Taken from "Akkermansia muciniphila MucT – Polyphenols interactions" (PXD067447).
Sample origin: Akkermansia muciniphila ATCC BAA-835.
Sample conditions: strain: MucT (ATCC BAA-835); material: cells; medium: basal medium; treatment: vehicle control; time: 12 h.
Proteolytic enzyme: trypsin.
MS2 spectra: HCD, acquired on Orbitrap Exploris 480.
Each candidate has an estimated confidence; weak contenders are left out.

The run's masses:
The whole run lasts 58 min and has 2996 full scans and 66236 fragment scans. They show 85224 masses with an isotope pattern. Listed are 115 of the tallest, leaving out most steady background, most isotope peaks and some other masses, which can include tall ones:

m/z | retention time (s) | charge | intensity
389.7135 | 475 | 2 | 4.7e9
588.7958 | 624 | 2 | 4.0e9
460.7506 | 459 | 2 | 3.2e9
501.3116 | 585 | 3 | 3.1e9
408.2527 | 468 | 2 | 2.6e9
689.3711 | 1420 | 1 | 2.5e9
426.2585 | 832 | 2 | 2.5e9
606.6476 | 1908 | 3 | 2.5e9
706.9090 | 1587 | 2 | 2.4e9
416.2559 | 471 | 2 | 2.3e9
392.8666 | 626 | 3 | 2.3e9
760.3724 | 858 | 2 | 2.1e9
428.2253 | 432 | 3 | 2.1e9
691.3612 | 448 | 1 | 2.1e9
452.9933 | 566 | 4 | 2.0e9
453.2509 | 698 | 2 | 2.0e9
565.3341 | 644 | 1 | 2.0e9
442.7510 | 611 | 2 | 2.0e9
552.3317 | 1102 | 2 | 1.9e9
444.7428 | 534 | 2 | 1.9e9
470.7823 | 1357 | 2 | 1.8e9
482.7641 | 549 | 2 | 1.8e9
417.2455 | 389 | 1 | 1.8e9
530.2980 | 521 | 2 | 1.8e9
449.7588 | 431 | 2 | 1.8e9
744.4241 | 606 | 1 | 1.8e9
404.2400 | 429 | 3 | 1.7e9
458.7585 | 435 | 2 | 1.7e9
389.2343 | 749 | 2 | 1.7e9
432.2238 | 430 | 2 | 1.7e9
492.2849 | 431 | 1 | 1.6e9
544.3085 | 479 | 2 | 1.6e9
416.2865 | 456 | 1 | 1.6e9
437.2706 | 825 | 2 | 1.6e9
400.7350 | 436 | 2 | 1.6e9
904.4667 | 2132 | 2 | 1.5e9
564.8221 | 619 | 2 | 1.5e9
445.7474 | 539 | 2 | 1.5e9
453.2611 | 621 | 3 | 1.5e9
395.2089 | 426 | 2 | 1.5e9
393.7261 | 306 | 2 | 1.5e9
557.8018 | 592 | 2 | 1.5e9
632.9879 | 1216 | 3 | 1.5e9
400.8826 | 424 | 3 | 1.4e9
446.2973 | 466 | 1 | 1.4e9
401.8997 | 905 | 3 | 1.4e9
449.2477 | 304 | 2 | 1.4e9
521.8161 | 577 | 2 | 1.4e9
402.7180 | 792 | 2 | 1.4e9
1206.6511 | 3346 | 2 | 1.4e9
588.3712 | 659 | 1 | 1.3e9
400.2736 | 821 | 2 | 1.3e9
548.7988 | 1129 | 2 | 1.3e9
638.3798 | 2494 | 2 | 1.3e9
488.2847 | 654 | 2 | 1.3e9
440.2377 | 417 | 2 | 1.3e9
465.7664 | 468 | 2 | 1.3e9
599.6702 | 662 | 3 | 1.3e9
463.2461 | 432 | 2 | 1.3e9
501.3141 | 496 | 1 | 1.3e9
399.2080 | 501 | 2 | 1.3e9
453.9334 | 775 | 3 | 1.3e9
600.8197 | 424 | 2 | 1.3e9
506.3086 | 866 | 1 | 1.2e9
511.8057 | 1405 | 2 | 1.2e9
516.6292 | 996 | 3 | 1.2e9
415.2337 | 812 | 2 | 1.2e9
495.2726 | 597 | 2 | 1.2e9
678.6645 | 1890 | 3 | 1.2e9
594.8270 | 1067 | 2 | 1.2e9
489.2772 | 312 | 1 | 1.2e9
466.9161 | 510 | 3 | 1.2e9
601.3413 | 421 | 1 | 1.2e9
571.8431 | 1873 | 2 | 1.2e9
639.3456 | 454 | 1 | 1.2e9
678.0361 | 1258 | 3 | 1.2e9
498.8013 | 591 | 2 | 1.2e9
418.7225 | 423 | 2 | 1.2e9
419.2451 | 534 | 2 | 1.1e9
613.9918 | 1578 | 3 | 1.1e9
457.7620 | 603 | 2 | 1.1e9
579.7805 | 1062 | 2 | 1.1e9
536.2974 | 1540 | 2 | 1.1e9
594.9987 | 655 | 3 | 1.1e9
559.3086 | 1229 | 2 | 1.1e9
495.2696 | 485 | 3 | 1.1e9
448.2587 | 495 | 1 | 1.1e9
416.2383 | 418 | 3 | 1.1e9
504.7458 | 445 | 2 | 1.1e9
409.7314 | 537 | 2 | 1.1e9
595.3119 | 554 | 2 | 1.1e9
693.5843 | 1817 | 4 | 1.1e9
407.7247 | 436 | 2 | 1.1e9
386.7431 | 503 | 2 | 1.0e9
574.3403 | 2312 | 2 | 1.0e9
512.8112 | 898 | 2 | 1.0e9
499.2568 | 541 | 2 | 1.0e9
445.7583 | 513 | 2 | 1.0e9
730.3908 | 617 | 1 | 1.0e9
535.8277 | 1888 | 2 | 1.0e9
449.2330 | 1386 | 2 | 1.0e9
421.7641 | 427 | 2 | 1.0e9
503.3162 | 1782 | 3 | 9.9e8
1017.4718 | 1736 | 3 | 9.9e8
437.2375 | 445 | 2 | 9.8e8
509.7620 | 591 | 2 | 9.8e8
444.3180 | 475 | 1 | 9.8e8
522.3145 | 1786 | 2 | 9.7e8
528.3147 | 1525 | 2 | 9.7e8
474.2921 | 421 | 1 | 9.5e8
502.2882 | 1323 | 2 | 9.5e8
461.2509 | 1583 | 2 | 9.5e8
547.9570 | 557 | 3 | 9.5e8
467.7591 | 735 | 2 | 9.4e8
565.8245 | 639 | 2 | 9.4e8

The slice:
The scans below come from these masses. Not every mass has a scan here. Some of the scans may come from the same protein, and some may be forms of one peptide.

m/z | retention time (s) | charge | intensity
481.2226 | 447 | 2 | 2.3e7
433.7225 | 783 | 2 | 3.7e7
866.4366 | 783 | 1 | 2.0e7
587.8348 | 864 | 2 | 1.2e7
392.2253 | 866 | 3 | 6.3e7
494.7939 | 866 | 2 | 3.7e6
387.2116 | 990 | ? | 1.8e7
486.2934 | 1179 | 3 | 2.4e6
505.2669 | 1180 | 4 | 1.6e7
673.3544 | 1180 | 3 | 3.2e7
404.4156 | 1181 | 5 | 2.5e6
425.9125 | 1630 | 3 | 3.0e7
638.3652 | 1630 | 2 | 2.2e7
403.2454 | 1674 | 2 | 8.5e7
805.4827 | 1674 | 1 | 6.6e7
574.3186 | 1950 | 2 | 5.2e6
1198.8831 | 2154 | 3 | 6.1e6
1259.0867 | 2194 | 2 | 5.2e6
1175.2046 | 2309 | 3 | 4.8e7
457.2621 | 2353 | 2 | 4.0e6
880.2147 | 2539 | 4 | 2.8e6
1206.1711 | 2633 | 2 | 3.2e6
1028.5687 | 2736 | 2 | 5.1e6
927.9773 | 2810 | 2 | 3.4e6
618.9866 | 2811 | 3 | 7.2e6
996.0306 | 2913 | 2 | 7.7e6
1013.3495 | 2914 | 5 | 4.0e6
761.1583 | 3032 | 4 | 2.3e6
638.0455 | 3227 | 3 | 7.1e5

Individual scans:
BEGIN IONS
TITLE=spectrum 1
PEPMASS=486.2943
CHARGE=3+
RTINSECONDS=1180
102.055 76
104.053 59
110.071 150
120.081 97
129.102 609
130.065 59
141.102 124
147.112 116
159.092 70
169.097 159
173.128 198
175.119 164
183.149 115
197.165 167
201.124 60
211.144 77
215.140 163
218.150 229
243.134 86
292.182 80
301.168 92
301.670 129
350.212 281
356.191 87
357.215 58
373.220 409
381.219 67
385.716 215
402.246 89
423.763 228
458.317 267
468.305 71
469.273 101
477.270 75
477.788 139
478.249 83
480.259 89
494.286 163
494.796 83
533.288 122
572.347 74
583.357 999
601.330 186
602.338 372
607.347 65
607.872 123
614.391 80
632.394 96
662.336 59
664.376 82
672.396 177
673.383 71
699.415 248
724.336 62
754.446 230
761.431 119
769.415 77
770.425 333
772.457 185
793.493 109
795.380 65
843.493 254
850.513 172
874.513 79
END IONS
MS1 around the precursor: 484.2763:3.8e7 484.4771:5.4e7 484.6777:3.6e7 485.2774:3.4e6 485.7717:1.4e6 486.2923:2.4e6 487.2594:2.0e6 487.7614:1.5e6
Peptide call: not identified

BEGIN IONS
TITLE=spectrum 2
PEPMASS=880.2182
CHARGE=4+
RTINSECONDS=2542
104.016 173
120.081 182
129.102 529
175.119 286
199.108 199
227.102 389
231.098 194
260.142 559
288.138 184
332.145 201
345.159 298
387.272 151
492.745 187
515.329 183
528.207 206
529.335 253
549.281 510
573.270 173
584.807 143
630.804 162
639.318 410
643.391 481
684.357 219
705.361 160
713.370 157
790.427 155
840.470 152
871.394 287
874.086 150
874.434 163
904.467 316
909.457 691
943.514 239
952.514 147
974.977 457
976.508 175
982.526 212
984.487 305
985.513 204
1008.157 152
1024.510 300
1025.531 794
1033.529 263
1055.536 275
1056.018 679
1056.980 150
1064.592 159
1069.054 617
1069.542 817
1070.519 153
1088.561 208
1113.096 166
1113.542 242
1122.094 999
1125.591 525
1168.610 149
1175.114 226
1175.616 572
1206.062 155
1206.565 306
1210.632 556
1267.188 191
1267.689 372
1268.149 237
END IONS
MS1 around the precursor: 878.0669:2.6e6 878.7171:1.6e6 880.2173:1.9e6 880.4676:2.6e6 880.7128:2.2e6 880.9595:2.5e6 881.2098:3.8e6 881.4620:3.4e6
Peptide call: no reliable match

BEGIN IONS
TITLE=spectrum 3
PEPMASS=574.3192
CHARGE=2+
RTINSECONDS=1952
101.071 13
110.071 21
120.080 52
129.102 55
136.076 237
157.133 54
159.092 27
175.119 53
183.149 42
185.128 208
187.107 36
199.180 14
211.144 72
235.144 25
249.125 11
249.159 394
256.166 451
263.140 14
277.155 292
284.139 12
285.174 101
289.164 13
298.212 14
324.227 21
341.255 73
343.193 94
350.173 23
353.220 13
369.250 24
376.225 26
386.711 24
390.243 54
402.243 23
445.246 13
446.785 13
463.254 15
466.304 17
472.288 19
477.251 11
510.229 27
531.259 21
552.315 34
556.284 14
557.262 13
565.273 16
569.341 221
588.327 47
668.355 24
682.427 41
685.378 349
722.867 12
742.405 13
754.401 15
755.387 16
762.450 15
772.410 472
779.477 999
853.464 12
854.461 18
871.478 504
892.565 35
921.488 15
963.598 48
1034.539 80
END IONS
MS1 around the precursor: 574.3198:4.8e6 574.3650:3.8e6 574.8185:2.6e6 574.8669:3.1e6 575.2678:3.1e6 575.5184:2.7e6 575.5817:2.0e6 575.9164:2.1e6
Peptide call: LYVSPWLNR - 99%
From: Nicotinate-nucleotide adenylyltransferase (Amuc_2124, B2UPQ5)
Identified fragments: Y immonium 136.076; W immonium 159.092; y1 175.119; VS internal 187.107; YV-CO internal 235.144; a2 249.159; YV internal 263.140; b2 277.155; PW internal 284.139; y2 289.164; y5^2+ 343.193; YVS internal 350.173; b3 376.225; y6^2+ 386.711; y3 402.243; b4-H2O 445.246; b4 463.254; y4 588.327; y5-NH3 668.355; y5 685.378; y6-H2O 754.401; y6-NH3 755.387; y6 772.410; y7-H2O 853.464; y7-NH3 854.461; y7 871.478; y8 1034.539

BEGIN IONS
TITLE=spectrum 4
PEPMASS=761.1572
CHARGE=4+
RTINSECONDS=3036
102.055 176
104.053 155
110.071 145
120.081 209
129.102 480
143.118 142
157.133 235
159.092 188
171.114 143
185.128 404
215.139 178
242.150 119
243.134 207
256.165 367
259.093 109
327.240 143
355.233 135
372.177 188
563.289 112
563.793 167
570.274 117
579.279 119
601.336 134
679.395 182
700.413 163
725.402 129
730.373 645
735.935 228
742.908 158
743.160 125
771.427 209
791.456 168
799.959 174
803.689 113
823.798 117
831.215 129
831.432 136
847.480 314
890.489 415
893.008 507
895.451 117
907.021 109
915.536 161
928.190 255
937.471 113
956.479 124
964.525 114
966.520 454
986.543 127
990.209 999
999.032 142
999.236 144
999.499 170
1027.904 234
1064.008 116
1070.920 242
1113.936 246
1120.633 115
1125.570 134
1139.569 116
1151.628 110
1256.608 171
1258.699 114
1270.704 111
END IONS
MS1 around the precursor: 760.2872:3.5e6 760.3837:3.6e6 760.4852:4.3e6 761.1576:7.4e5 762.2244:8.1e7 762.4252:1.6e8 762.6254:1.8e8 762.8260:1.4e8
Peptide call: not identified

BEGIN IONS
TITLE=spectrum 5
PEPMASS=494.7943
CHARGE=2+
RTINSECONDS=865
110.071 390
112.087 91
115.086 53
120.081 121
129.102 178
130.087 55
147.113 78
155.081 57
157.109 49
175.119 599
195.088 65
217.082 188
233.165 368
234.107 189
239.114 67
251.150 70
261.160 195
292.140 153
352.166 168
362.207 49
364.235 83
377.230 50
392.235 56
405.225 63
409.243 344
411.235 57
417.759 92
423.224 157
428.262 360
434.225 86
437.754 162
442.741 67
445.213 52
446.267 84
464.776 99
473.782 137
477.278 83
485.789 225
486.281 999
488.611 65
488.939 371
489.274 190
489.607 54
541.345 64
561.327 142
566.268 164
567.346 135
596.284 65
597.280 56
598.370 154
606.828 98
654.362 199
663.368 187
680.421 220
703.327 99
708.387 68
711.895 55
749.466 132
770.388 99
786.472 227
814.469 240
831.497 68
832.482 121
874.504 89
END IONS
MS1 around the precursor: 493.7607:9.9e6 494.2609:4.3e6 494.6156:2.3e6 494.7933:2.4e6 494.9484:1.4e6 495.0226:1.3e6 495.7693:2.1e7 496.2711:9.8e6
Peptide call: PGHIRPGVR - 99%
From: Sulfatase (Amuc_1033, B2UQX4)
Identified fragments: H immonium 110.071; R-NH3 immonium 112.087; b2 155.081; y1-H2O 157.109; y1 175.119; GH internal 195.088; HI internal 251.150; b3 292.140; a4 377.230; b4 405.225; y7-NH3^2+ 409.243; y4-NH3 411.235; y7^2+ 417.759; y4 428.262; y8-NH3^2+ 437.754; y8^2+ 446.267; precursor-H2O^2+ 485.789; precursor-NH3^2+ 486.281; b5 561.327; y6-NH3 680.421; a8 786.472; b8 814.469; y8-NH3 874.504

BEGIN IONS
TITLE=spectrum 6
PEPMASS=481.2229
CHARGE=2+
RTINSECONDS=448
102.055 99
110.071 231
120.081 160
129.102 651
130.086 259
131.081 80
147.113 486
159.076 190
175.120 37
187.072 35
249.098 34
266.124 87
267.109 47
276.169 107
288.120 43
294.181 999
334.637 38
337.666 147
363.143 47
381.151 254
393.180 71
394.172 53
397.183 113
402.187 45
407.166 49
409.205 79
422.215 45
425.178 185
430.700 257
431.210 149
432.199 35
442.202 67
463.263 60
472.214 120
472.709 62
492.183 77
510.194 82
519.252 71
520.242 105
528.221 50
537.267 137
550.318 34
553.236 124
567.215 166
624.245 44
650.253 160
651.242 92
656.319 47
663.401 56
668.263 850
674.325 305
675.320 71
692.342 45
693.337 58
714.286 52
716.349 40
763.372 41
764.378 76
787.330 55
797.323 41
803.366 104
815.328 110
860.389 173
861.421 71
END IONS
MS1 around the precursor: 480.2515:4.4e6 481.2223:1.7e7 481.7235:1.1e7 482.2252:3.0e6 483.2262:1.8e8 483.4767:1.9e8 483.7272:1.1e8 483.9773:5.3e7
Peptide call: TGEHQDFK - 99%
From: Sulfatase (Amuc_1033, B2UQX4)
Identified fragments: E immonium 102.055; H immonium 110.071; F immonium 120.081; y1-H2O 129.102; y1-NH3 130.086; a2 131.081; y1 147.113; b2 159.076; GE internal 187.072; EH-H2O internal 249.098; HQ internal 266.124; EH internal 267.109; y2-H2O 276.169; b3 288.120; y2 294.181; b6^2+ 334.637; y5^2+ 337.666; HQD internal 381.151; y6-H2O^2+ 393.180; a4 397.183; y6^2+ 402.187; b4-H2O 407.166; y3 409.205; b4 425.178; y7^2+ 430.700; precursor-H2O^2+ 472.214; precursor-NH3^2+ 472.709; EHQD internal 510.194; y4-H2O 519.252; y4-NH3 520.242; HQDF internal 528.221; y4 537.267; b5 553.236; b6-H2O 650.253; b6-NH3 651.242; y5-H2O 656.319; b6 668.263; y5 674.325; b7-H2O 797.323; y6 803.366; b7 815.328; y7 860.389

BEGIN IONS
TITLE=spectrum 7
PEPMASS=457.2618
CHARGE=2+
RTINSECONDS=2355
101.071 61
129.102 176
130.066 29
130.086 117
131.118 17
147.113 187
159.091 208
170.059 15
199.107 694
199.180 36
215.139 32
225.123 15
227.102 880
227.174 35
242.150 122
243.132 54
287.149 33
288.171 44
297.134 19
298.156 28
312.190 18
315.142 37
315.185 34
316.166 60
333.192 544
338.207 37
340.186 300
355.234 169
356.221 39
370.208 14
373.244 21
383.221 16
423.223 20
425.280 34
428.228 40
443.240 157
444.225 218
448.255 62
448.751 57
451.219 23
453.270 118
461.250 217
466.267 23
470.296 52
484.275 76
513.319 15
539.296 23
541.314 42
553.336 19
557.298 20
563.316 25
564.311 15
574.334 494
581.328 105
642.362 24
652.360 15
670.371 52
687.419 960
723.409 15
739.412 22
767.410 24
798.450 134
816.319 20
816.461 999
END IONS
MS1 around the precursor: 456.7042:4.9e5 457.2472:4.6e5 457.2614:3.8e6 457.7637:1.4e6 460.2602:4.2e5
Peptide call: LEIPQASR - 90%
From: Uncharacterized protein (CXU09_07635, A0AAP8NKG1)
Identified fragments: Q immonium 101.071; a2 215.139; b2-H2O 225.123; b2 243.132; y3-NH3 316.166; y3 333.192; b3-H2O 338.207; EIP internal 340.186; b3 356.221; a4 425.280; y4-H2O 443.240; y4-NH3 444.225; precursor-H2O^2+ 448.255; precursor-NH3^2+ 448.751; b4 453.270; y4 461.250; a5 553.336; b5-H2O 563.316; b5-NH3 564.311; b5 581.328; b6 652.360; b7 739.412

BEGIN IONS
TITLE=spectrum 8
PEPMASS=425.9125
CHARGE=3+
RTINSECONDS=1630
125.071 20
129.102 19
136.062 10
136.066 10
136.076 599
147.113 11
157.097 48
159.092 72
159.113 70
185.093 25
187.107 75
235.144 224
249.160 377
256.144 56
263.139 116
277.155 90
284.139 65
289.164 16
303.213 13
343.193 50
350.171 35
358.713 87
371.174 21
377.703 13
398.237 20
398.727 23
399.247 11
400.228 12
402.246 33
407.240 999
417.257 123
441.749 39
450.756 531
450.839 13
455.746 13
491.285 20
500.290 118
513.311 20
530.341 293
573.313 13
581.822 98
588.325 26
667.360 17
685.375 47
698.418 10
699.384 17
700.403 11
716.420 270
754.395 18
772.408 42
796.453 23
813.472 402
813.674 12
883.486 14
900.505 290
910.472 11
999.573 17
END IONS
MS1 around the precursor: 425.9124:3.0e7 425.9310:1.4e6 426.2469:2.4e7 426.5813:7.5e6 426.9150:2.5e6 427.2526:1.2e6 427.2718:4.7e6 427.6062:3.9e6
Compared with scan 3, this peptide measures about 128.09 Da heavier. Shared peaks include that scan's b2. Shifted by that mass: scan 3's y1 to 303.213 (y2 here), y2 to 417.257 (y3 here), y3 to 530.341 (y4 here), y4 to 716.420 (y5 here), y5 to 813.472 (y6 here).
Peptide call: LYVSPWLNRK - 99%
From: Nicotinate-nucleotide adenylyltransferase (Amuc_2124, B2UPQ5)
Identified fragments: y1-H2O 129.102; Y immonium 136.076; y1 147.113; SP-CO internal 157.097; W immonium 159.092; VS-CO internal 159.113; SP internal 185.093; VS internal 187.107; YV-CO internal 235.144; a2 249.160; PW-CO internal 256.144; YV internal 263.139; b2 277.155; PW internal 284.139; y2 303.213; YVS internal 350.171; y5^2+ 358.713; SPW internal 371.174; y6-NH3^2+ 398.727; y3-H2O 399.247; y3-NH3 400.228; y6^2+ 407.240; y3 417.257; y7-H2O^2+ 441.749; y7^2+ 450.756; y8-H2O^2+ 491.285; y8^2+ 500.290; y4-NH3 513.311; y4 530.341; y9-NH3^2+ 573.313; y9^2+ 581.822; y5 716.420; y6-NH3 796.453; y6 813.472; y7-NH3 883.486; y7 900.505; y8 999.573

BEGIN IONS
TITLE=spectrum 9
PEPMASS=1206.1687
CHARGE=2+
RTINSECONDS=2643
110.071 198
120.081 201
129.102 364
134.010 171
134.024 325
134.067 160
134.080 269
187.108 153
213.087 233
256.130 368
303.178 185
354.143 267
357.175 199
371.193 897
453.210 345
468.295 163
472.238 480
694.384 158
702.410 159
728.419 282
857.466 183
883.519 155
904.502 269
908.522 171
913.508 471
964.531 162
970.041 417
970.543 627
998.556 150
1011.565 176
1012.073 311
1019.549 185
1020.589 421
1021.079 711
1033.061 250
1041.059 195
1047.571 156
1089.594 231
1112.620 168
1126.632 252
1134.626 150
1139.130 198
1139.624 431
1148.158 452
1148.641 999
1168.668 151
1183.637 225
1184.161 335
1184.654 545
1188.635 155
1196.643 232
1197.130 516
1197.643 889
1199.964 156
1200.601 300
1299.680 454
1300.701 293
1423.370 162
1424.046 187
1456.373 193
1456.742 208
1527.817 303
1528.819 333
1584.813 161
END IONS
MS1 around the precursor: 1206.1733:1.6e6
Peptide call: TPRLPETLLYDLDGKLITPSAP selected as M+1 - 99%
From: Uncharacterized protein (Amuc_0851, B2UQE9)
Identified fragments: y2 187.108; y3-H2O 256.130; TPSA internal 357.175; y4 371.193; b4 468.295; y5 472.238; b6 694.384; y9 883.519; b16-H2O^2+ 904.502; b8 908.522; b16^2+ 913.508; b17^2+ 970.041; b17^2+ isotope 970.543; y10 998.556; b18-H2O^2+ 1011.565; b18-NH3^2+ 1012.073; y19-H2O^2+ 1019.549; b18^2+ 1020.589; b20^2+ 1112.620; b21-H2O^2+ 1139.130; b21-NH3^2+ 1139.624; b10 1184.654; precursor-H2O^2+ 1196.643; precursor-NH3^2+ 1197.130; b11 1299.680; b13 1527.817; b13 isotope 1528.819; b14 1584.813

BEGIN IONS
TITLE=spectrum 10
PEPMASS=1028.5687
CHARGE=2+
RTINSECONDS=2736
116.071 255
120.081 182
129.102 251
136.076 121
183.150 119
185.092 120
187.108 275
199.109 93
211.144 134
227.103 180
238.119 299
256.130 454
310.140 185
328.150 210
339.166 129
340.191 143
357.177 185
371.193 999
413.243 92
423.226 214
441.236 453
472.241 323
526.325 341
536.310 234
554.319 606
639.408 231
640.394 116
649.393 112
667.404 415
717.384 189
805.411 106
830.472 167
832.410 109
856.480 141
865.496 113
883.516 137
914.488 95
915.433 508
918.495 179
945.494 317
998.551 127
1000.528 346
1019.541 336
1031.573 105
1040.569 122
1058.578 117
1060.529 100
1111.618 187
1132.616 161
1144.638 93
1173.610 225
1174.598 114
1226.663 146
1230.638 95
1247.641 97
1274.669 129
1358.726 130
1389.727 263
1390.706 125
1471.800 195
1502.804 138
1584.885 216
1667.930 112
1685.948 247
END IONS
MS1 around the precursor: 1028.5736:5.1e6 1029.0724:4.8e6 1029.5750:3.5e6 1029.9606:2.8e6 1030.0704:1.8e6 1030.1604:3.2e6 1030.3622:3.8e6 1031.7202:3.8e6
Peptide call: LPETLLYDLDGKLITPSAP - 98%
From: Uncharacterized protein (Amuc_0851, B2UQE9)
Identified fragments: y1 116.071; Y immonium 136.076; a2 183.150; PS internal 185.092; y2 187.108; TP internal 199.109; b2 211.144; PE internal 227.103; y3-H2O 256.130; PET-H2O internal 310.140; PET internal 328.150; b3 340.191; TPSA internal 357.177; y4 371.193; a4 413.243; b4-H2O 423.226; b4 441.236; y5 472.241; a5 526.325; b5-H2O 536.310; b5 554.319; a6 639.408; b6-H2O 649.393; b6 667.404; PETLLY internal 717.384; b7 830.472; y9 883.516; y17-H2O^2+ 914.488; b8 945.494; y10 998.551; b9-H2O 1040.569; b9 1058.578; b10 1173.610; y12 1226.663; b11 1230.638; b12 1358.726; y13 1389.727; b13 1471.800; y14 1502.804; b14 1584.885; b15-H2O 1667.930; b15 1685.948

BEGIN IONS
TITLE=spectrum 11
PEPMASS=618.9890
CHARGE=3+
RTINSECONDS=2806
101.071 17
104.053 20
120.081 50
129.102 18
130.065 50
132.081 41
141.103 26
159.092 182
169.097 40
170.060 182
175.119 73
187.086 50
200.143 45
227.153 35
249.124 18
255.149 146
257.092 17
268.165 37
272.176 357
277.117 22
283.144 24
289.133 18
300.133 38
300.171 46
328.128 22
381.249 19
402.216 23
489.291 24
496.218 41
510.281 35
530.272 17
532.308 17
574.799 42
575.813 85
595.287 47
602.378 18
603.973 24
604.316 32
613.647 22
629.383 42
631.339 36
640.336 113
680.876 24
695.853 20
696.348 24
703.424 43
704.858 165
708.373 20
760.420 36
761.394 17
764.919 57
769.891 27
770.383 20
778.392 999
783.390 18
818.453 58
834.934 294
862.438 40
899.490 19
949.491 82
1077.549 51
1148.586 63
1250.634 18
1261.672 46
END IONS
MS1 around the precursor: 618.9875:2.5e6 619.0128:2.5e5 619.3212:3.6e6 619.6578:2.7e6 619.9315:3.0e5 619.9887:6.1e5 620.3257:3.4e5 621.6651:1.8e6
Peptide call: WIFEESFRMPLIMR - 90%
From: Sulfatase (Amuc_1033, B2UQX4)
Identified fragments: M immonium 104.053; F immonium 120.081; W immonium 159.092; y1 175.119; FE-CO internal 249.124; a2 272.176; FE internal 277.117; y2-NH3 289.133; b2 300.171; y3-NH3 402.216; y9^2+ 575.813; y5 629.383; y10-H2O^2+ 631.339; y10^2+ 640.336; y11-H2O^2+ 695.853; y11-NH3^2+ 696.348; y11^2+ 704.858; y6 760.420; y12^2+ 778.392; y13^2+ 834.934; y7-NH3 899.490

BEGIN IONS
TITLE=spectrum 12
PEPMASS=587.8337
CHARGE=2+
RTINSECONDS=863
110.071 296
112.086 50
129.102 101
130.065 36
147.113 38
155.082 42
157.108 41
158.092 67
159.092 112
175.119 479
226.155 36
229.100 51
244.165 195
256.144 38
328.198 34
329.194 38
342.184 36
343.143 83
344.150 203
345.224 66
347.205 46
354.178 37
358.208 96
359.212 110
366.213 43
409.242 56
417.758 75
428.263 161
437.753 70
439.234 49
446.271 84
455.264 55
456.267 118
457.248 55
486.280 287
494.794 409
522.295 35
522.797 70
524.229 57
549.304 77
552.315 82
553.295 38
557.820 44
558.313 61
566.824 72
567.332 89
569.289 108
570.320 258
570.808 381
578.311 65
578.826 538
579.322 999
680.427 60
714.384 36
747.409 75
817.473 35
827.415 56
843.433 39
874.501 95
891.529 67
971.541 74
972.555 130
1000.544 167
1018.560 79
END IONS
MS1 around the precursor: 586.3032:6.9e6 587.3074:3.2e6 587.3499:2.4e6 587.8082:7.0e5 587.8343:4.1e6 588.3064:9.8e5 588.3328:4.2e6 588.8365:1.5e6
Against scan 5, this peptide measures about 186.08 Da heavier. The two peak together, so the shorter may have broken off the longer in the ion source. Recurring here: that scan's y1, y4, y7^2+ and y8^2+. Shifted by that mass: scan 5's b5 to 747.409 (b6 here), b8 to 1000.544 (b9 here).
Peptide call: WPGHIRPGVR - 99%
From: Sulfatase (Amuc_1033, B2UQX4)
Identified fragments: H immonium 110.071; R-NH3 immonium 112.086; PG internal 155.082; y1-H2O 157.108; y1-NH3 158.092; W immonium 159.092; y1 175.119; a2 256.144; y7-NH3^2+ 409.242; y7^2+ 417.758; y4 428.263; y8-NH3^2+ 437.753; y8^2+ 446.271; y9-NH3^2+ 486.280; y9^2+ 494.794; y5-NH3 567.332; precursor-H2O^2+ 578.826; precursor-NH3^2+ 579.322; y6-NH3 680.427; b6 747.409; y7-NH3 817.473; y8-NH3 874.501; y8 891.529; a9 972.555; b9 1000.544

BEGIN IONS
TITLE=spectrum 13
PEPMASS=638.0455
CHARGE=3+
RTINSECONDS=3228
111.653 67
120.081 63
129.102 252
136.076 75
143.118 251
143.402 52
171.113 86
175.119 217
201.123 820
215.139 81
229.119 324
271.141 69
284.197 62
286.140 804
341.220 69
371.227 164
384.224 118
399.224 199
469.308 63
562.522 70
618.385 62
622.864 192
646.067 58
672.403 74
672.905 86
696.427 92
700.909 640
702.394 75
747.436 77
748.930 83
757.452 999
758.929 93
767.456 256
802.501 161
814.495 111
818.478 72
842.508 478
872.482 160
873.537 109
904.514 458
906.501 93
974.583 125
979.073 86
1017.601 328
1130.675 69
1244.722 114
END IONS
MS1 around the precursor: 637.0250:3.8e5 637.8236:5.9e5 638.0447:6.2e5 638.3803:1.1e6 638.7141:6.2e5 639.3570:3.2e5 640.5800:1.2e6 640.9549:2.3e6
Peptide call: DLGILGVNILHAVFFKR - 99%
From: Nicotinate-nucleotide adenylyltransferase (Amuc_2124, B2UPQ5)
Identified fragments: F immonium 120.081; LG-CO internal 143.118; LG internal 171.113; y1 175.119; a2 201.123; b2 229.119; GVN internal 271.141; LGI internal 284.197; b3 286.140; NIL internal 341.220; a4 371.227; LGVN internal 384.224; b4 399.224; y10^2+ 622.864; y11^2+ 672.403; y11^2+ isotope 672.905; y5 696.427; y12^2+ 700.909; y13-NH3^2+ 748.930; y13^2+ 757.452; y6 767.456; y15^2+ 842.508; y7 904.514; y8 1017.601; y9 1130.675; y10 1244.722

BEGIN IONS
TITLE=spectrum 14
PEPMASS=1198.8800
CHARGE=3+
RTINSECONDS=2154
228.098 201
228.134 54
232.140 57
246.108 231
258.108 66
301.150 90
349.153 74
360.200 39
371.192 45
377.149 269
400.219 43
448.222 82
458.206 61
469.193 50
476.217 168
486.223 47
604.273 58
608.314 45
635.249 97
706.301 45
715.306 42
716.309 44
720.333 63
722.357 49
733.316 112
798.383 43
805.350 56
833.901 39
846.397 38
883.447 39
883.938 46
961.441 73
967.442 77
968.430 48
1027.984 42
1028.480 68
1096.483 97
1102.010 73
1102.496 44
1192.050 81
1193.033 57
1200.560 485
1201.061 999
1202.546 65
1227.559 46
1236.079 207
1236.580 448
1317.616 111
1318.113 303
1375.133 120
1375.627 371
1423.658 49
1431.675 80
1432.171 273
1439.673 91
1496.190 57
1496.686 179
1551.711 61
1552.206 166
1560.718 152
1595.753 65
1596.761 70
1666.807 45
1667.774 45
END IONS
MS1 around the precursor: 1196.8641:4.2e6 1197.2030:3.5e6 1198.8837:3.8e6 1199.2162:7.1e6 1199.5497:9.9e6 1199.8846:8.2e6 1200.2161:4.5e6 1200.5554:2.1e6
Peptide call: SSAMVQELDYAPTFC(+71.04)DVAGVNTKENMNTFQGR - 70%; else none of these - 30%
From: Sulfatase (Amuc_1033, B2UQX4), if the peptide is right
Identified fragments: b3-H2O 228.098; VQ internal 228.134; y2 232.140; b3 246.108; QE internal 258.108; a4 349.153; y3 360.200; QEL internal 371.192; b4 377.149; a5 448.222; b5-H2O 458.206; b5 476.217; QELD internal 486.223; b6 604.273; y5 608.314; PTFC(+71.04)D internal 635.249; b7-H2O 715.306; y12^2+ 720.333; y6 722.357; b7 733.316; y14^2+ 798.383; y15^2+ 833.901; b8 846.397; y16^2+ 883.447; b9 961.441; y8 967.442; y18^2+ 1027.984; y18^2+ isotope 1028.480; y9 1096.483; y21-NH3^2+ 1192.050; y21^2+ 1200.560; y21^2+ isotope 1201.061; y22-NH3^2+ 1227.559; y22^2+ 1236.079; y22^2+ isotope 1236.580; y23^2+ 1317.616; y23^2+ isotope 1318.113; y24^2+ 1375.133; b13-H2O 1375.627; y25^2+ 1431.675; y12 1439.673; y26^2+ 1496.190; y26^2+ isotope 1496.686; y27-NH3^2+ 1551.711; y27-NH3^2+ isotope 1552.206; y14 1595.753; y14 isotope 1596.761; y15 1666.807

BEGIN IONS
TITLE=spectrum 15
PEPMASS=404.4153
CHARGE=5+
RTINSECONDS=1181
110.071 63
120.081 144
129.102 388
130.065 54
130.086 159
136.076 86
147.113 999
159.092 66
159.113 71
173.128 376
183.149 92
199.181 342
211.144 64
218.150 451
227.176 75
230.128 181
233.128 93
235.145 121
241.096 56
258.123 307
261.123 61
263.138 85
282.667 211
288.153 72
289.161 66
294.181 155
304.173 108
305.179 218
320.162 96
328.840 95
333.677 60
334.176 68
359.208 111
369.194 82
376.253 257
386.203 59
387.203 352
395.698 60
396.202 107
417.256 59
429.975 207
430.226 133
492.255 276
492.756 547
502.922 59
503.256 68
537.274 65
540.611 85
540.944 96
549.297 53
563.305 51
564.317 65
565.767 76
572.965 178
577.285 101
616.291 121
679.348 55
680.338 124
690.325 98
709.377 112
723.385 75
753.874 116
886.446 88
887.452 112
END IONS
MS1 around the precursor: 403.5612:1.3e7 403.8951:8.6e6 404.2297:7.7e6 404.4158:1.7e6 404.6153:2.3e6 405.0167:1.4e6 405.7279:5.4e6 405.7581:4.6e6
Peptide call: SLTPLFKTGEHQDFKNR - 99%
From: Sulfatase (Amuc_1033, B2UQX4)
Identified fragments: H immonium 110.071; F immonium 120.081; a2 173.128; y4^2+ 282.667; y2 289.161; y6-NH3^2+ 395.698; y3 417.256; y12^3+ 502.922; y12^3+ isotope 503.256; y13^3+ 540.611; y13^3+ isotope 540.944; y4 564.317; y9^2+ 565.767; y14^3+ 572.965; y10^2+ 616.291; y5 679.348; y11^2+ 680.338; y12^2+ 753.874

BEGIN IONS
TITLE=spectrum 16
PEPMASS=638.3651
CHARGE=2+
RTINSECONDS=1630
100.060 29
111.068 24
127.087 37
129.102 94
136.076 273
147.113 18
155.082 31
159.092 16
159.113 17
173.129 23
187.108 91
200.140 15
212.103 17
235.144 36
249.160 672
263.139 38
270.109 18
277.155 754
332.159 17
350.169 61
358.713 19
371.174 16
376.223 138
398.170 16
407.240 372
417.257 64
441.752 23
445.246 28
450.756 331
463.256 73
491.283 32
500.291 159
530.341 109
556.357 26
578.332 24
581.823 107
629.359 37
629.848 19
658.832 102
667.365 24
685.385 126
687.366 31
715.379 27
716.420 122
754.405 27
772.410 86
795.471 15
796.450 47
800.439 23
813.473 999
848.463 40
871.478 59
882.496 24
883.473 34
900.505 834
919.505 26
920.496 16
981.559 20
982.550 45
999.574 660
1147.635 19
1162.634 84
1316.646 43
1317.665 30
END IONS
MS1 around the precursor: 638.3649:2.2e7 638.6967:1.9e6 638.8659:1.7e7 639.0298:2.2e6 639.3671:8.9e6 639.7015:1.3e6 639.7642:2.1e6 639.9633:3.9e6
The same neutral mass as scan 8, in a different charge state and at about the same time. The peaks in common include scan 8's y5^2+, y6, y6^2+, y7, y7^2+, y8, y8^2+ and y9^2+.
Peptide call: LYVSPWLNRK - 99%
From: Nicotinate-nucleotide adenylyltransferase (Amuc_2124, B2UPQ5)
Identified fragments: y1-H2O 129.102; Y immonium 136.076; y1 147.113; W immonium 159.092; VS-CO internal 159.113; VS internal 187.108; YV-CO internal 235.144; a2 249.160; YV internal 263.139; b2 277.155; YVS-H2O internal 332.159; YVS internal 350.169; y5^2+ 358.713; SPW internal 371.174; b3 376.223; y6^2+ 407.240; y3 417.257; y7-H2O^2+ 441.752; b4-H2O 445.246; y7^2+ 450.756; b4 463.256; y8-H2O^2+ 491.283; y8^2+ 500.291; y4 530.341; y9^2+ 581.823; precursor-H2O^2+ 629.359; precursor-NH3^2+ 629.848; PWLNR internal 667.365; y5 716.420; y6-NH3 796.450; y6 813.473; y7-H2O 882.496; y7-NH3 883.473; y7 900.505; y8-H2O 981.559; y8-NH3 982.550; y8 999.574; y9 1162.634

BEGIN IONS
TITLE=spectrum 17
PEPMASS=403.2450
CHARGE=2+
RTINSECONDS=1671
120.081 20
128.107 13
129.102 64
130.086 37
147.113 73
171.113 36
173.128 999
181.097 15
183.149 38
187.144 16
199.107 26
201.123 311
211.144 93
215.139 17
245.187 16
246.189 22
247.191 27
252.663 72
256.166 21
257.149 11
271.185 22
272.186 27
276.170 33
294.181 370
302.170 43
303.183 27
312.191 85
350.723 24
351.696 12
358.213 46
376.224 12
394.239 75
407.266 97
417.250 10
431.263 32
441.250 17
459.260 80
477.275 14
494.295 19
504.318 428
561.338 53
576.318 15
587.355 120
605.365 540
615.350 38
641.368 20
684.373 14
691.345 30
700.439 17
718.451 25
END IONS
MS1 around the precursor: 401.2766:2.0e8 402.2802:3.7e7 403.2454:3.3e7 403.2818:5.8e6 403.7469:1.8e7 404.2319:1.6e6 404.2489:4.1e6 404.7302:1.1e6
Peptide call: SLTPLFK - 99%
From: Sulfatase (Amuc_1033, B2UQX4)
Identified fragments: F immonium 120.081; y1-H2O 129.102; y1-NH3 130.086; y1 147.113; TP-CO internal 171.113; a2 173.128; TP-H2O internal 181.097; PL-CO internal 183.149; LT-CO internal 187.144; TP internal 199.107; b2 201.123; PL internal 211.144; LT internal 215.139; y4^2+ 252.663; y2-H2O 276.170; y2 294.181; b3 302.170; y5^2+ 303.183; LTP internal 312.191; y6-H2O^2+ 350.723; PLF internal 358.213; precursor-H2O^2+ 394.239; y3 407.266; TPLF internal 459.260; b5-H2O 494.295; y4 504.318; y5-H2O 587.355; y5 605.365; b6-H2O 641.368; y6-H2O 700.439; y6 718.451

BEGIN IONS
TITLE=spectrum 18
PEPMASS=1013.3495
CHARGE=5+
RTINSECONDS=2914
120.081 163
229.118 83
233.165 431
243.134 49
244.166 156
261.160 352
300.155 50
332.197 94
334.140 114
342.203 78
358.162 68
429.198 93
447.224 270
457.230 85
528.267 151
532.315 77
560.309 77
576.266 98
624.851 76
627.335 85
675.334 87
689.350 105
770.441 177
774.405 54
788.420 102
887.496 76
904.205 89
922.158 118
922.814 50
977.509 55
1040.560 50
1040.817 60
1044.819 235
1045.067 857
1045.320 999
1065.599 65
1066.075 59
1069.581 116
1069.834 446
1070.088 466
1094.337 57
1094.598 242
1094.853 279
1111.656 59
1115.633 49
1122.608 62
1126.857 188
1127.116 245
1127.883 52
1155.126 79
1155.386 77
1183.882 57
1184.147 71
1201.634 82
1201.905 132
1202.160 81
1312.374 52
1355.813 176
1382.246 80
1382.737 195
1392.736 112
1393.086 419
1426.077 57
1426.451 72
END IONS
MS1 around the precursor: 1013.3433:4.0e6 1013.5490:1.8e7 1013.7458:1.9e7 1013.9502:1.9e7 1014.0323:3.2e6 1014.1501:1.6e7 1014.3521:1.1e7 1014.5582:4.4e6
Peptide call: unknown

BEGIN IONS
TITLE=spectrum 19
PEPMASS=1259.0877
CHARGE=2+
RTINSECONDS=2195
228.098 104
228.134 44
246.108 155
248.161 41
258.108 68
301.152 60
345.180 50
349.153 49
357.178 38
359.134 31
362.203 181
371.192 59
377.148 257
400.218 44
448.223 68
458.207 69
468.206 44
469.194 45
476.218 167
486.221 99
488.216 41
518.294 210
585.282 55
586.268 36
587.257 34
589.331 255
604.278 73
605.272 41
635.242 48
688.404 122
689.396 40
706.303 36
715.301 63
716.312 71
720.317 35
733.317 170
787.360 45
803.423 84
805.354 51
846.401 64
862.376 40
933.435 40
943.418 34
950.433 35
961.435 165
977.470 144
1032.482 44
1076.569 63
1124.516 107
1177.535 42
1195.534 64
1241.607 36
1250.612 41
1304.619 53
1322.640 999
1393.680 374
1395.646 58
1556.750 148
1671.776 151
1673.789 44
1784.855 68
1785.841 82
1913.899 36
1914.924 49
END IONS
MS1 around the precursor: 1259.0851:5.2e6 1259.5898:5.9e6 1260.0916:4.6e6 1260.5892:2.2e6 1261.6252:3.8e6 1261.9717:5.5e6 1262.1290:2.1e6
Peptide call: SSAMVQELDYAPTFC(+71.04)DVAGVNTK - 90%
From: Sulfatase (Amuc_1033, B2UQX4)
Identified fragments: b3-H2O 228.098; VQ internal 228.134; b3 246.108; y2 248.161; QE internal 258.108; y3-NH3 345.180; a4 349.153; VQE internal 357.178; b4-H2O 359.134; y3 362.203; QEL internal 371.192; b4 377.148; a5 448.223; b5-H2O 458.207; b5 476.218; QELD internal 486.221; MVQE internal 488.216; y5 518.294; b6-H2O 586.268; b6-NH3 587.257; y6 589.331; b6 604.278; y7 688.404; b7-H2O 715.301; b7 733.317; y8 803.423; b8 846.401; a9 933.435; b9-H2O 943.418; b9 961.435; y9 977.470; b11-H2O 1177.535; b11 1195.534; y12-H2O 1304.619; y12 1322.640; y13 1393.680; y14 1556.750; y15 1671.776; y16 1784.855; y17 1913.899

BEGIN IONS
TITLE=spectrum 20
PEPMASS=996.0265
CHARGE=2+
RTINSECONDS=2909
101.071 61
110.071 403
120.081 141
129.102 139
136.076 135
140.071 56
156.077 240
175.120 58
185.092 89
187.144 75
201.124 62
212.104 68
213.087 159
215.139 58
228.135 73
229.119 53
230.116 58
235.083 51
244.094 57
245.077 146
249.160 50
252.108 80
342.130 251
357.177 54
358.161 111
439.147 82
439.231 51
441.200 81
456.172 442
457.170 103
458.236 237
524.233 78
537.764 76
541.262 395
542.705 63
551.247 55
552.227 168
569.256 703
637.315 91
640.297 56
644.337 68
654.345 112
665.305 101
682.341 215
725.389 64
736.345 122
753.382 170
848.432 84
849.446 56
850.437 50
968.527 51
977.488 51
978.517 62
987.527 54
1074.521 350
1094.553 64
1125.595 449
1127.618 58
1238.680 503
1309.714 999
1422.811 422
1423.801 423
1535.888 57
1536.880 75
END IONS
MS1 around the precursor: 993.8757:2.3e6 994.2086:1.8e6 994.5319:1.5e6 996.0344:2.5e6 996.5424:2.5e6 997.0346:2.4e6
Peptide call: PDENLIALEPYALLYTR - 99%
From: BFN domain-containing protein (Amuc_0767, B2UQ67)
Identified fragments: Y immonium 136.076; y1 175.120; a2 185.092; b2 213.087; NL internal 228.135; EN internal 244.094; DE internal 245.077; b3 342.130; ENL internal 357.177; b4-NH3 439.147; y3 439.231; b4 456.172; a5 541.262; b5-H2O 551.247; b5-NH3 552.227; b5 569.256; a6 654.345; b6 682.341; b7-NH3 736.345; b7 753.382; b8-NH3 849.446; b9-H2O 977.488; precursor-NH3^2+ 987.527; y9 1125.595; y10 1238.680; y11 1309.714; y12 1422.811; y13 1535.888; y13 isotope 1536.880

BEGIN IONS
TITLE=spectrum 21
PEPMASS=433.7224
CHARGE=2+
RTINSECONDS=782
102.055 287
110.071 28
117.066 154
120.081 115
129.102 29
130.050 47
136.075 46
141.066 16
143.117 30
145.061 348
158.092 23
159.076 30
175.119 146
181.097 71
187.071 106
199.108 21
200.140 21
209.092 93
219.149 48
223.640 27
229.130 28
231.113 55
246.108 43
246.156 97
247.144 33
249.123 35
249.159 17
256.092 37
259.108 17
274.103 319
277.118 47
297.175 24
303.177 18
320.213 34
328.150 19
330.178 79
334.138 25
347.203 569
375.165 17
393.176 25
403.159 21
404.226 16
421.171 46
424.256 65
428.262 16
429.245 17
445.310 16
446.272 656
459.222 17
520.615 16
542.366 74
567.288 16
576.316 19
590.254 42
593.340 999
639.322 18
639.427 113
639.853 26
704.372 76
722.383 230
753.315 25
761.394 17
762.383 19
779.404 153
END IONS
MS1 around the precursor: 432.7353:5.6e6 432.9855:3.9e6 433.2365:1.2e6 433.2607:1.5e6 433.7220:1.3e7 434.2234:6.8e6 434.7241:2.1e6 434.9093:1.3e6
Peptide call: SGEFVTAR - 99%
From: Nicotinate-nucleotide adenylyltransferase (Amuc_2124, B2UPQ5)
Identified fragments: E immonium 102.055; a2 117.066; F immonium 120.081; b2 145.061; y1-NH3 158.092; GE-CO internal 159.076; y1 175.119; GE internal 187.071; FV-CO internal 219.149; y4^2+ 223.640; y2-NH3 229.130; a3 246.108; y2 246.156; FV internal 247.144; EF-CO internal 249.123; b3-H2O 256.092; EF-H2O internal 259.108; b3 274.103; EF internal 277.118; y5^2+ 297.175; y3-NH3 330.178; GEF internal 334.138; y3 347.203; a4 393.176; b4-H2O 403.159; b4 421.171; y4-H2O 428.262; y4-NH3 429.245; y4 446.272; y5-NH3 576.316; y5 593.340; y6-H2O 704.372; y6 722.383; y7-H2O 761.394; y7-NH3 762.383; y7 779.404

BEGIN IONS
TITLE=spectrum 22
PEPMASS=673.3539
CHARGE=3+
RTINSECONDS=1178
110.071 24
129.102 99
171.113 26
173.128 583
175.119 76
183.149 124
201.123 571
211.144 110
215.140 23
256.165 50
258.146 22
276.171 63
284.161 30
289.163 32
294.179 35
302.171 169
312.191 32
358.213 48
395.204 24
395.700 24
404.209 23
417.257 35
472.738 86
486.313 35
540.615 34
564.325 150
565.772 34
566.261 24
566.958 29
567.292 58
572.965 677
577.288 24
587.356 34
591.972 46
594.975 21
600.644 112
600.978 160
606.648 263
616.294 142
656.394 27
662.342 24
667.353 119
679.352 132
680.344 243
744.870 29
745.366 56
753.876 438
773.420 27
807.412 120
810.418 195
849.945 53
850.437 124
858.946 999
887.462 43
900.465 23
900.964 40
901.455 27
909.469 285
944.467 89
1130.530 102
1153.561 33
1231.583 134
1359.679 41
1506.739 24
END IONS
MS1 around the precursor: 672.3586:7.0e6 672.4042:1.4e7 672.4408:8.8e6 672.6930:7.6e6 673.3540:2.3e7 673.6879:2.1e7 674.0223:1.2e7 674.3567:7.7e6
The same neutral mass as scan 15, at another charge and at about the same time. Recurring here: that scan's y3, y4, y5, y9^2+, y10^2+, y11^2+, y12^2+ and y14^3+.
Peptide call: SLTPLFKTGEHQDFKNR - 99%
From: Sulfatase (Amuc_1033, B2UQX4)
Identified fragments: H immonium 110.071; a2 173.128; y1 175.119; PL-CO internal 183.149; b2 201.123; PL internal 211.144; LT internal 215.140; FK internal 276.171; b3-H2O 284.161; y2 289.163; LTP-H2O internal 294.179; b3 302.171; LTP internal 312.191; PLF internal 358.213; y6-H2O^2+ 395.204; y6^2+ 404.209; y3 417.257; y7^2+ 472.738; y4 564.325; y9^2+ 565.772; y14^3+ 572.965; PLFKT internal 587.356; y15^3+ 606.648; y10^2+ 616.294; precursor-H2O^3+ 667.353; y5 679.352; y11^2+ 680.344; y12-H2O^2+ 744.870; y12-NH3^2+ 745.366; y12^2+ 753.876; y6 807.412; y13^2+ 810.418; y14-H2O^2+ 849.945; y14-NH3^2+ 850.437; y14^2+ 858.946; y15-H2O^2+ 900.465; y15-H2O^2+ isotope 900.964; y15^2+ 909.469; y7 944.467; y9 1130.530; y10 1231.583; y11 1359.679; y12 1506.739

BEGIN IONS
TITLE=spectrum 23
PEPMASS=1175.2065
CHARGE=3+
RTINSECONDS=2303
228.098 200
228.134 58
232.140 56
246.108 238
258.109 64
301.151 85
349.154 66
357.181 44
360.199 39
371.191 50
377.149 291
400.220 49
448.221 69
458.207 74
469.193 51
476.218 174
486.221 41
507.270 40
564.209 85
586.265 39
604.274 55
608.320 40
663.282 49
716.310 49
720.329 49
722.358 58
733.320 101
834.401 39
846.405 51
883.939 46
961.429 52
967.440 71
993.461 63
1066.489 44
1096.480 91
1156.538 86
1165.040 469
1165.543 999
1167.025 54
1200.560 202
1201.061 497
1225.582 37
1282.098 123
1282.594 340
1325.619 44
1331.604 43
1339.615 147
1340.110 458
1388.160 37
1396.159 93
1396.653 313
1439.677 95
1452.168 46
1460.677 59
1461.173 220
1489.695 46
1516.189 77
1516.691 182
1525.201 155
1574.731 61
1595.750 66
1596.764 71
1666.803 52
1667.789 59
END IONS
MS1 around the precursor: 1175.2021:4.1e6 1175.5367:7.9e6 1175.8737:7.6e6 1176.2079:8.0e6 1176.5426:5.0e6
Relative to scan 19, this peptide measures about 1006.44 Da heavier. Shared peaks include that scan's b3, b4, b5, b6, b7, b8 and b9. Moved by the same mass: scan 19's y6 to 1595.750 (y14 here).
Peptide call: SSAMVQELDYAPTFCDVAGVNTKENMNTFQGR - 99%
From: Sulfatase (Amuc_1033, B2UQX4)
Identified fragments: b3-H2O 228.098; VQ internal 228.134; y2 232.140; b3 246.108; QE internal 258.109; a4 349.154; y3 360.199; QEL internal 371.191; b4 377.149; a5 448.221; b5-H2O 458.207; b5 476.218; QELD internal 486.221; y4 507.270; PTFCD internal 564.209; b6-H2O 586.265; b6 604.274; y5 608.320; PTFCDV internal 663.282; y12^2+ 720.329; y6 722.358; b7 733.320; b8 846.405; b9 961.429; y8 967.440; y9 1096.480; y21-NH3^2+ 1156.538; y21^2+ 1165.040; y21^2+ isotope 1165.543; y22^2+ 1200.560; y22^2+ isotope 1201.061; y23^2+ 1282.098; y23^2+ isotope 1282.594; y11 1325.619; y24^2+ 1339.615; y24^2+ isotope 1340.110; y25^2+ 1396.159; y12 1439.677; y26-NH3^2+ 1452.168; y26^2+ 1460.677; y27-NH3^2+ 1516.189; y27-NH3^2+ isotope 1516.691; y14 1595.750; y14 isotope 1596.764; y15 1666.803

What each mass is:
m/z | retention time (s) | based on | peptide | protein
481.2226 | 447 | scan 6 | TGEHQDFK | Sulfatase (B2UQX4)
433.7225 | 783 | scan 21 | SGEFVTAR | Nicotinate-nucleotide adenylyltransferase (B2UPQ5)
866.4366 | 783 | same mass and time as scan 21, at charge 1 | SGEFVTAR | Nicotinate-nucleotide adenylyltransferase (B2UPQ5)
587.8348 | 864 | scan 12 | WPGHIRPGVR | Sulfatase (B2UQX4)
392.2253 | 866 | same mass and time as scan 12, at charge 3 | WPGHIRPGVR | Sulfatase (B2UQX4)
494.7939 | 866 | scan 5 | PGHIRPGVR | Sulfatase (B2UQX4)
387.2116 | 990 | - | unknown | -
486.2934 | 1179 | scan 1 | unknown | -
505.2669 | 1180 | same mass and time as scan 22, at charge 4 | SLTPLFKTGEHQDFKNR | Sulfatase (B2UQX4)
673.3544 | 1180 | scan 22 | SLTPLFKTGEHQDFKNR | Sulfatase (B2UQX4)
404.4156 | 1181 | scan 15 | SLTPLFKTGEHQDFKNR | Sulfatase (B2UQX4)
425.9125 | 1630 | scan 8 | LYVSPWLNRK | Nicotinate-nucleotide adenylyltransferase (B2UPQ5)
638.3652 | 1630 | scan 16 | LYVSPWLNRK | Nicotinate-nucleotide adenylyltransferase (B2UPQ5)
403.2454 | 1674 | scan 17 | SLTPLFK | Sulfatase (B2UQX4)
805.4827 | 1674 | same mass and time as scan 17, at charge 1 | SLTPLFK | Sulfatase (B2UQX4)
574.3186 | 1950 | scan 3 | LYVSPWLNR | Nicotinate-nucleotide adenylyltransferase (B2UPQ5)
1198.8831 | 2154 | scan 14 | SSAMVQELDYAPTFC(+71.04)DVAGVNTKENMNTFQGR (uncertain) | Sulfatase (B2UQX4), if the peptide is right
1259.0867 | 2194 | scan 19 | SSAMVQELDYAPTFC(+71.04)DVAGVNTK | Sulfatase (B2UQX4)
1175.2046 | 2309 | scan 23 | SSAMVQELDYAPTFCDVAGVNTKENMNTFQGR | Sulfatase (B2UQX4)
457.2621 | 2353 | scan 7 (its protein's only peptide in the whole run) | LEIPQASR | Uncharacterized protein (A0AAP8NKG1) (rests on one peptide)
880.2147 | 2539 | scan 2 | unknown | -
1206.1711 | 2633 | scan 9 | TPRLPETLLYDLDGKLITPSAP selected as M+1 | Uncharacterized protein (B2UQE9)
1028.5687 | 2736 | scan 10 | LPETLLYDLDGKLITPSAP | Uncharacterized protein (B2UQE9)
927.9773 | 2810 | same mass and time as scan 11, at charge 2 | WIFEESFRMPLIMR | Sulfatase (B2UQX4)
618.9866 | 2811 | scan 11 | WIFEESFRMPLIMR | Sulfatase (B2UQX4)
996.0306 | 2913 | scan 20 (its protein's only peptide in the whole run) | PDENLIALEPYALLYTR | BFN domain-containing protein (B2UQ67) (rests on one peptide)
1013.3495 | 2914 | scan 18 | unknown | -
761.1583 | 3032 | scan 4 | unknown | -
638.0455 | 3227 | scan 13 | DLGILGVNILHAVFFKR | Nicotinate-nucleotide adenylyltransferase (B2UPQ5)

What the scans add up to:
- Scans 3, 8, 13, 16 and 21: 4 peptides of Nicotinate-nucleotide adenylyltransferase (Amuc_2124, B2UPQ5). These scans cover residues 156-172 and 379-396 of its 462 residues.
- Scans 5, 6, 11, 12, 15, 17, 19, 22 and 23: 8 peptides of Sulfatase (Amuc_1033, B2UQX4). These scans cover residues 407-479 of its 581 residues. Scan 14 may belong here too.
- Scans 9 and 10: 2 peptides of Uncharacterized protein (Amuc_0851, B2UQE9). These scans cover residues 86-107 of its 107 residues.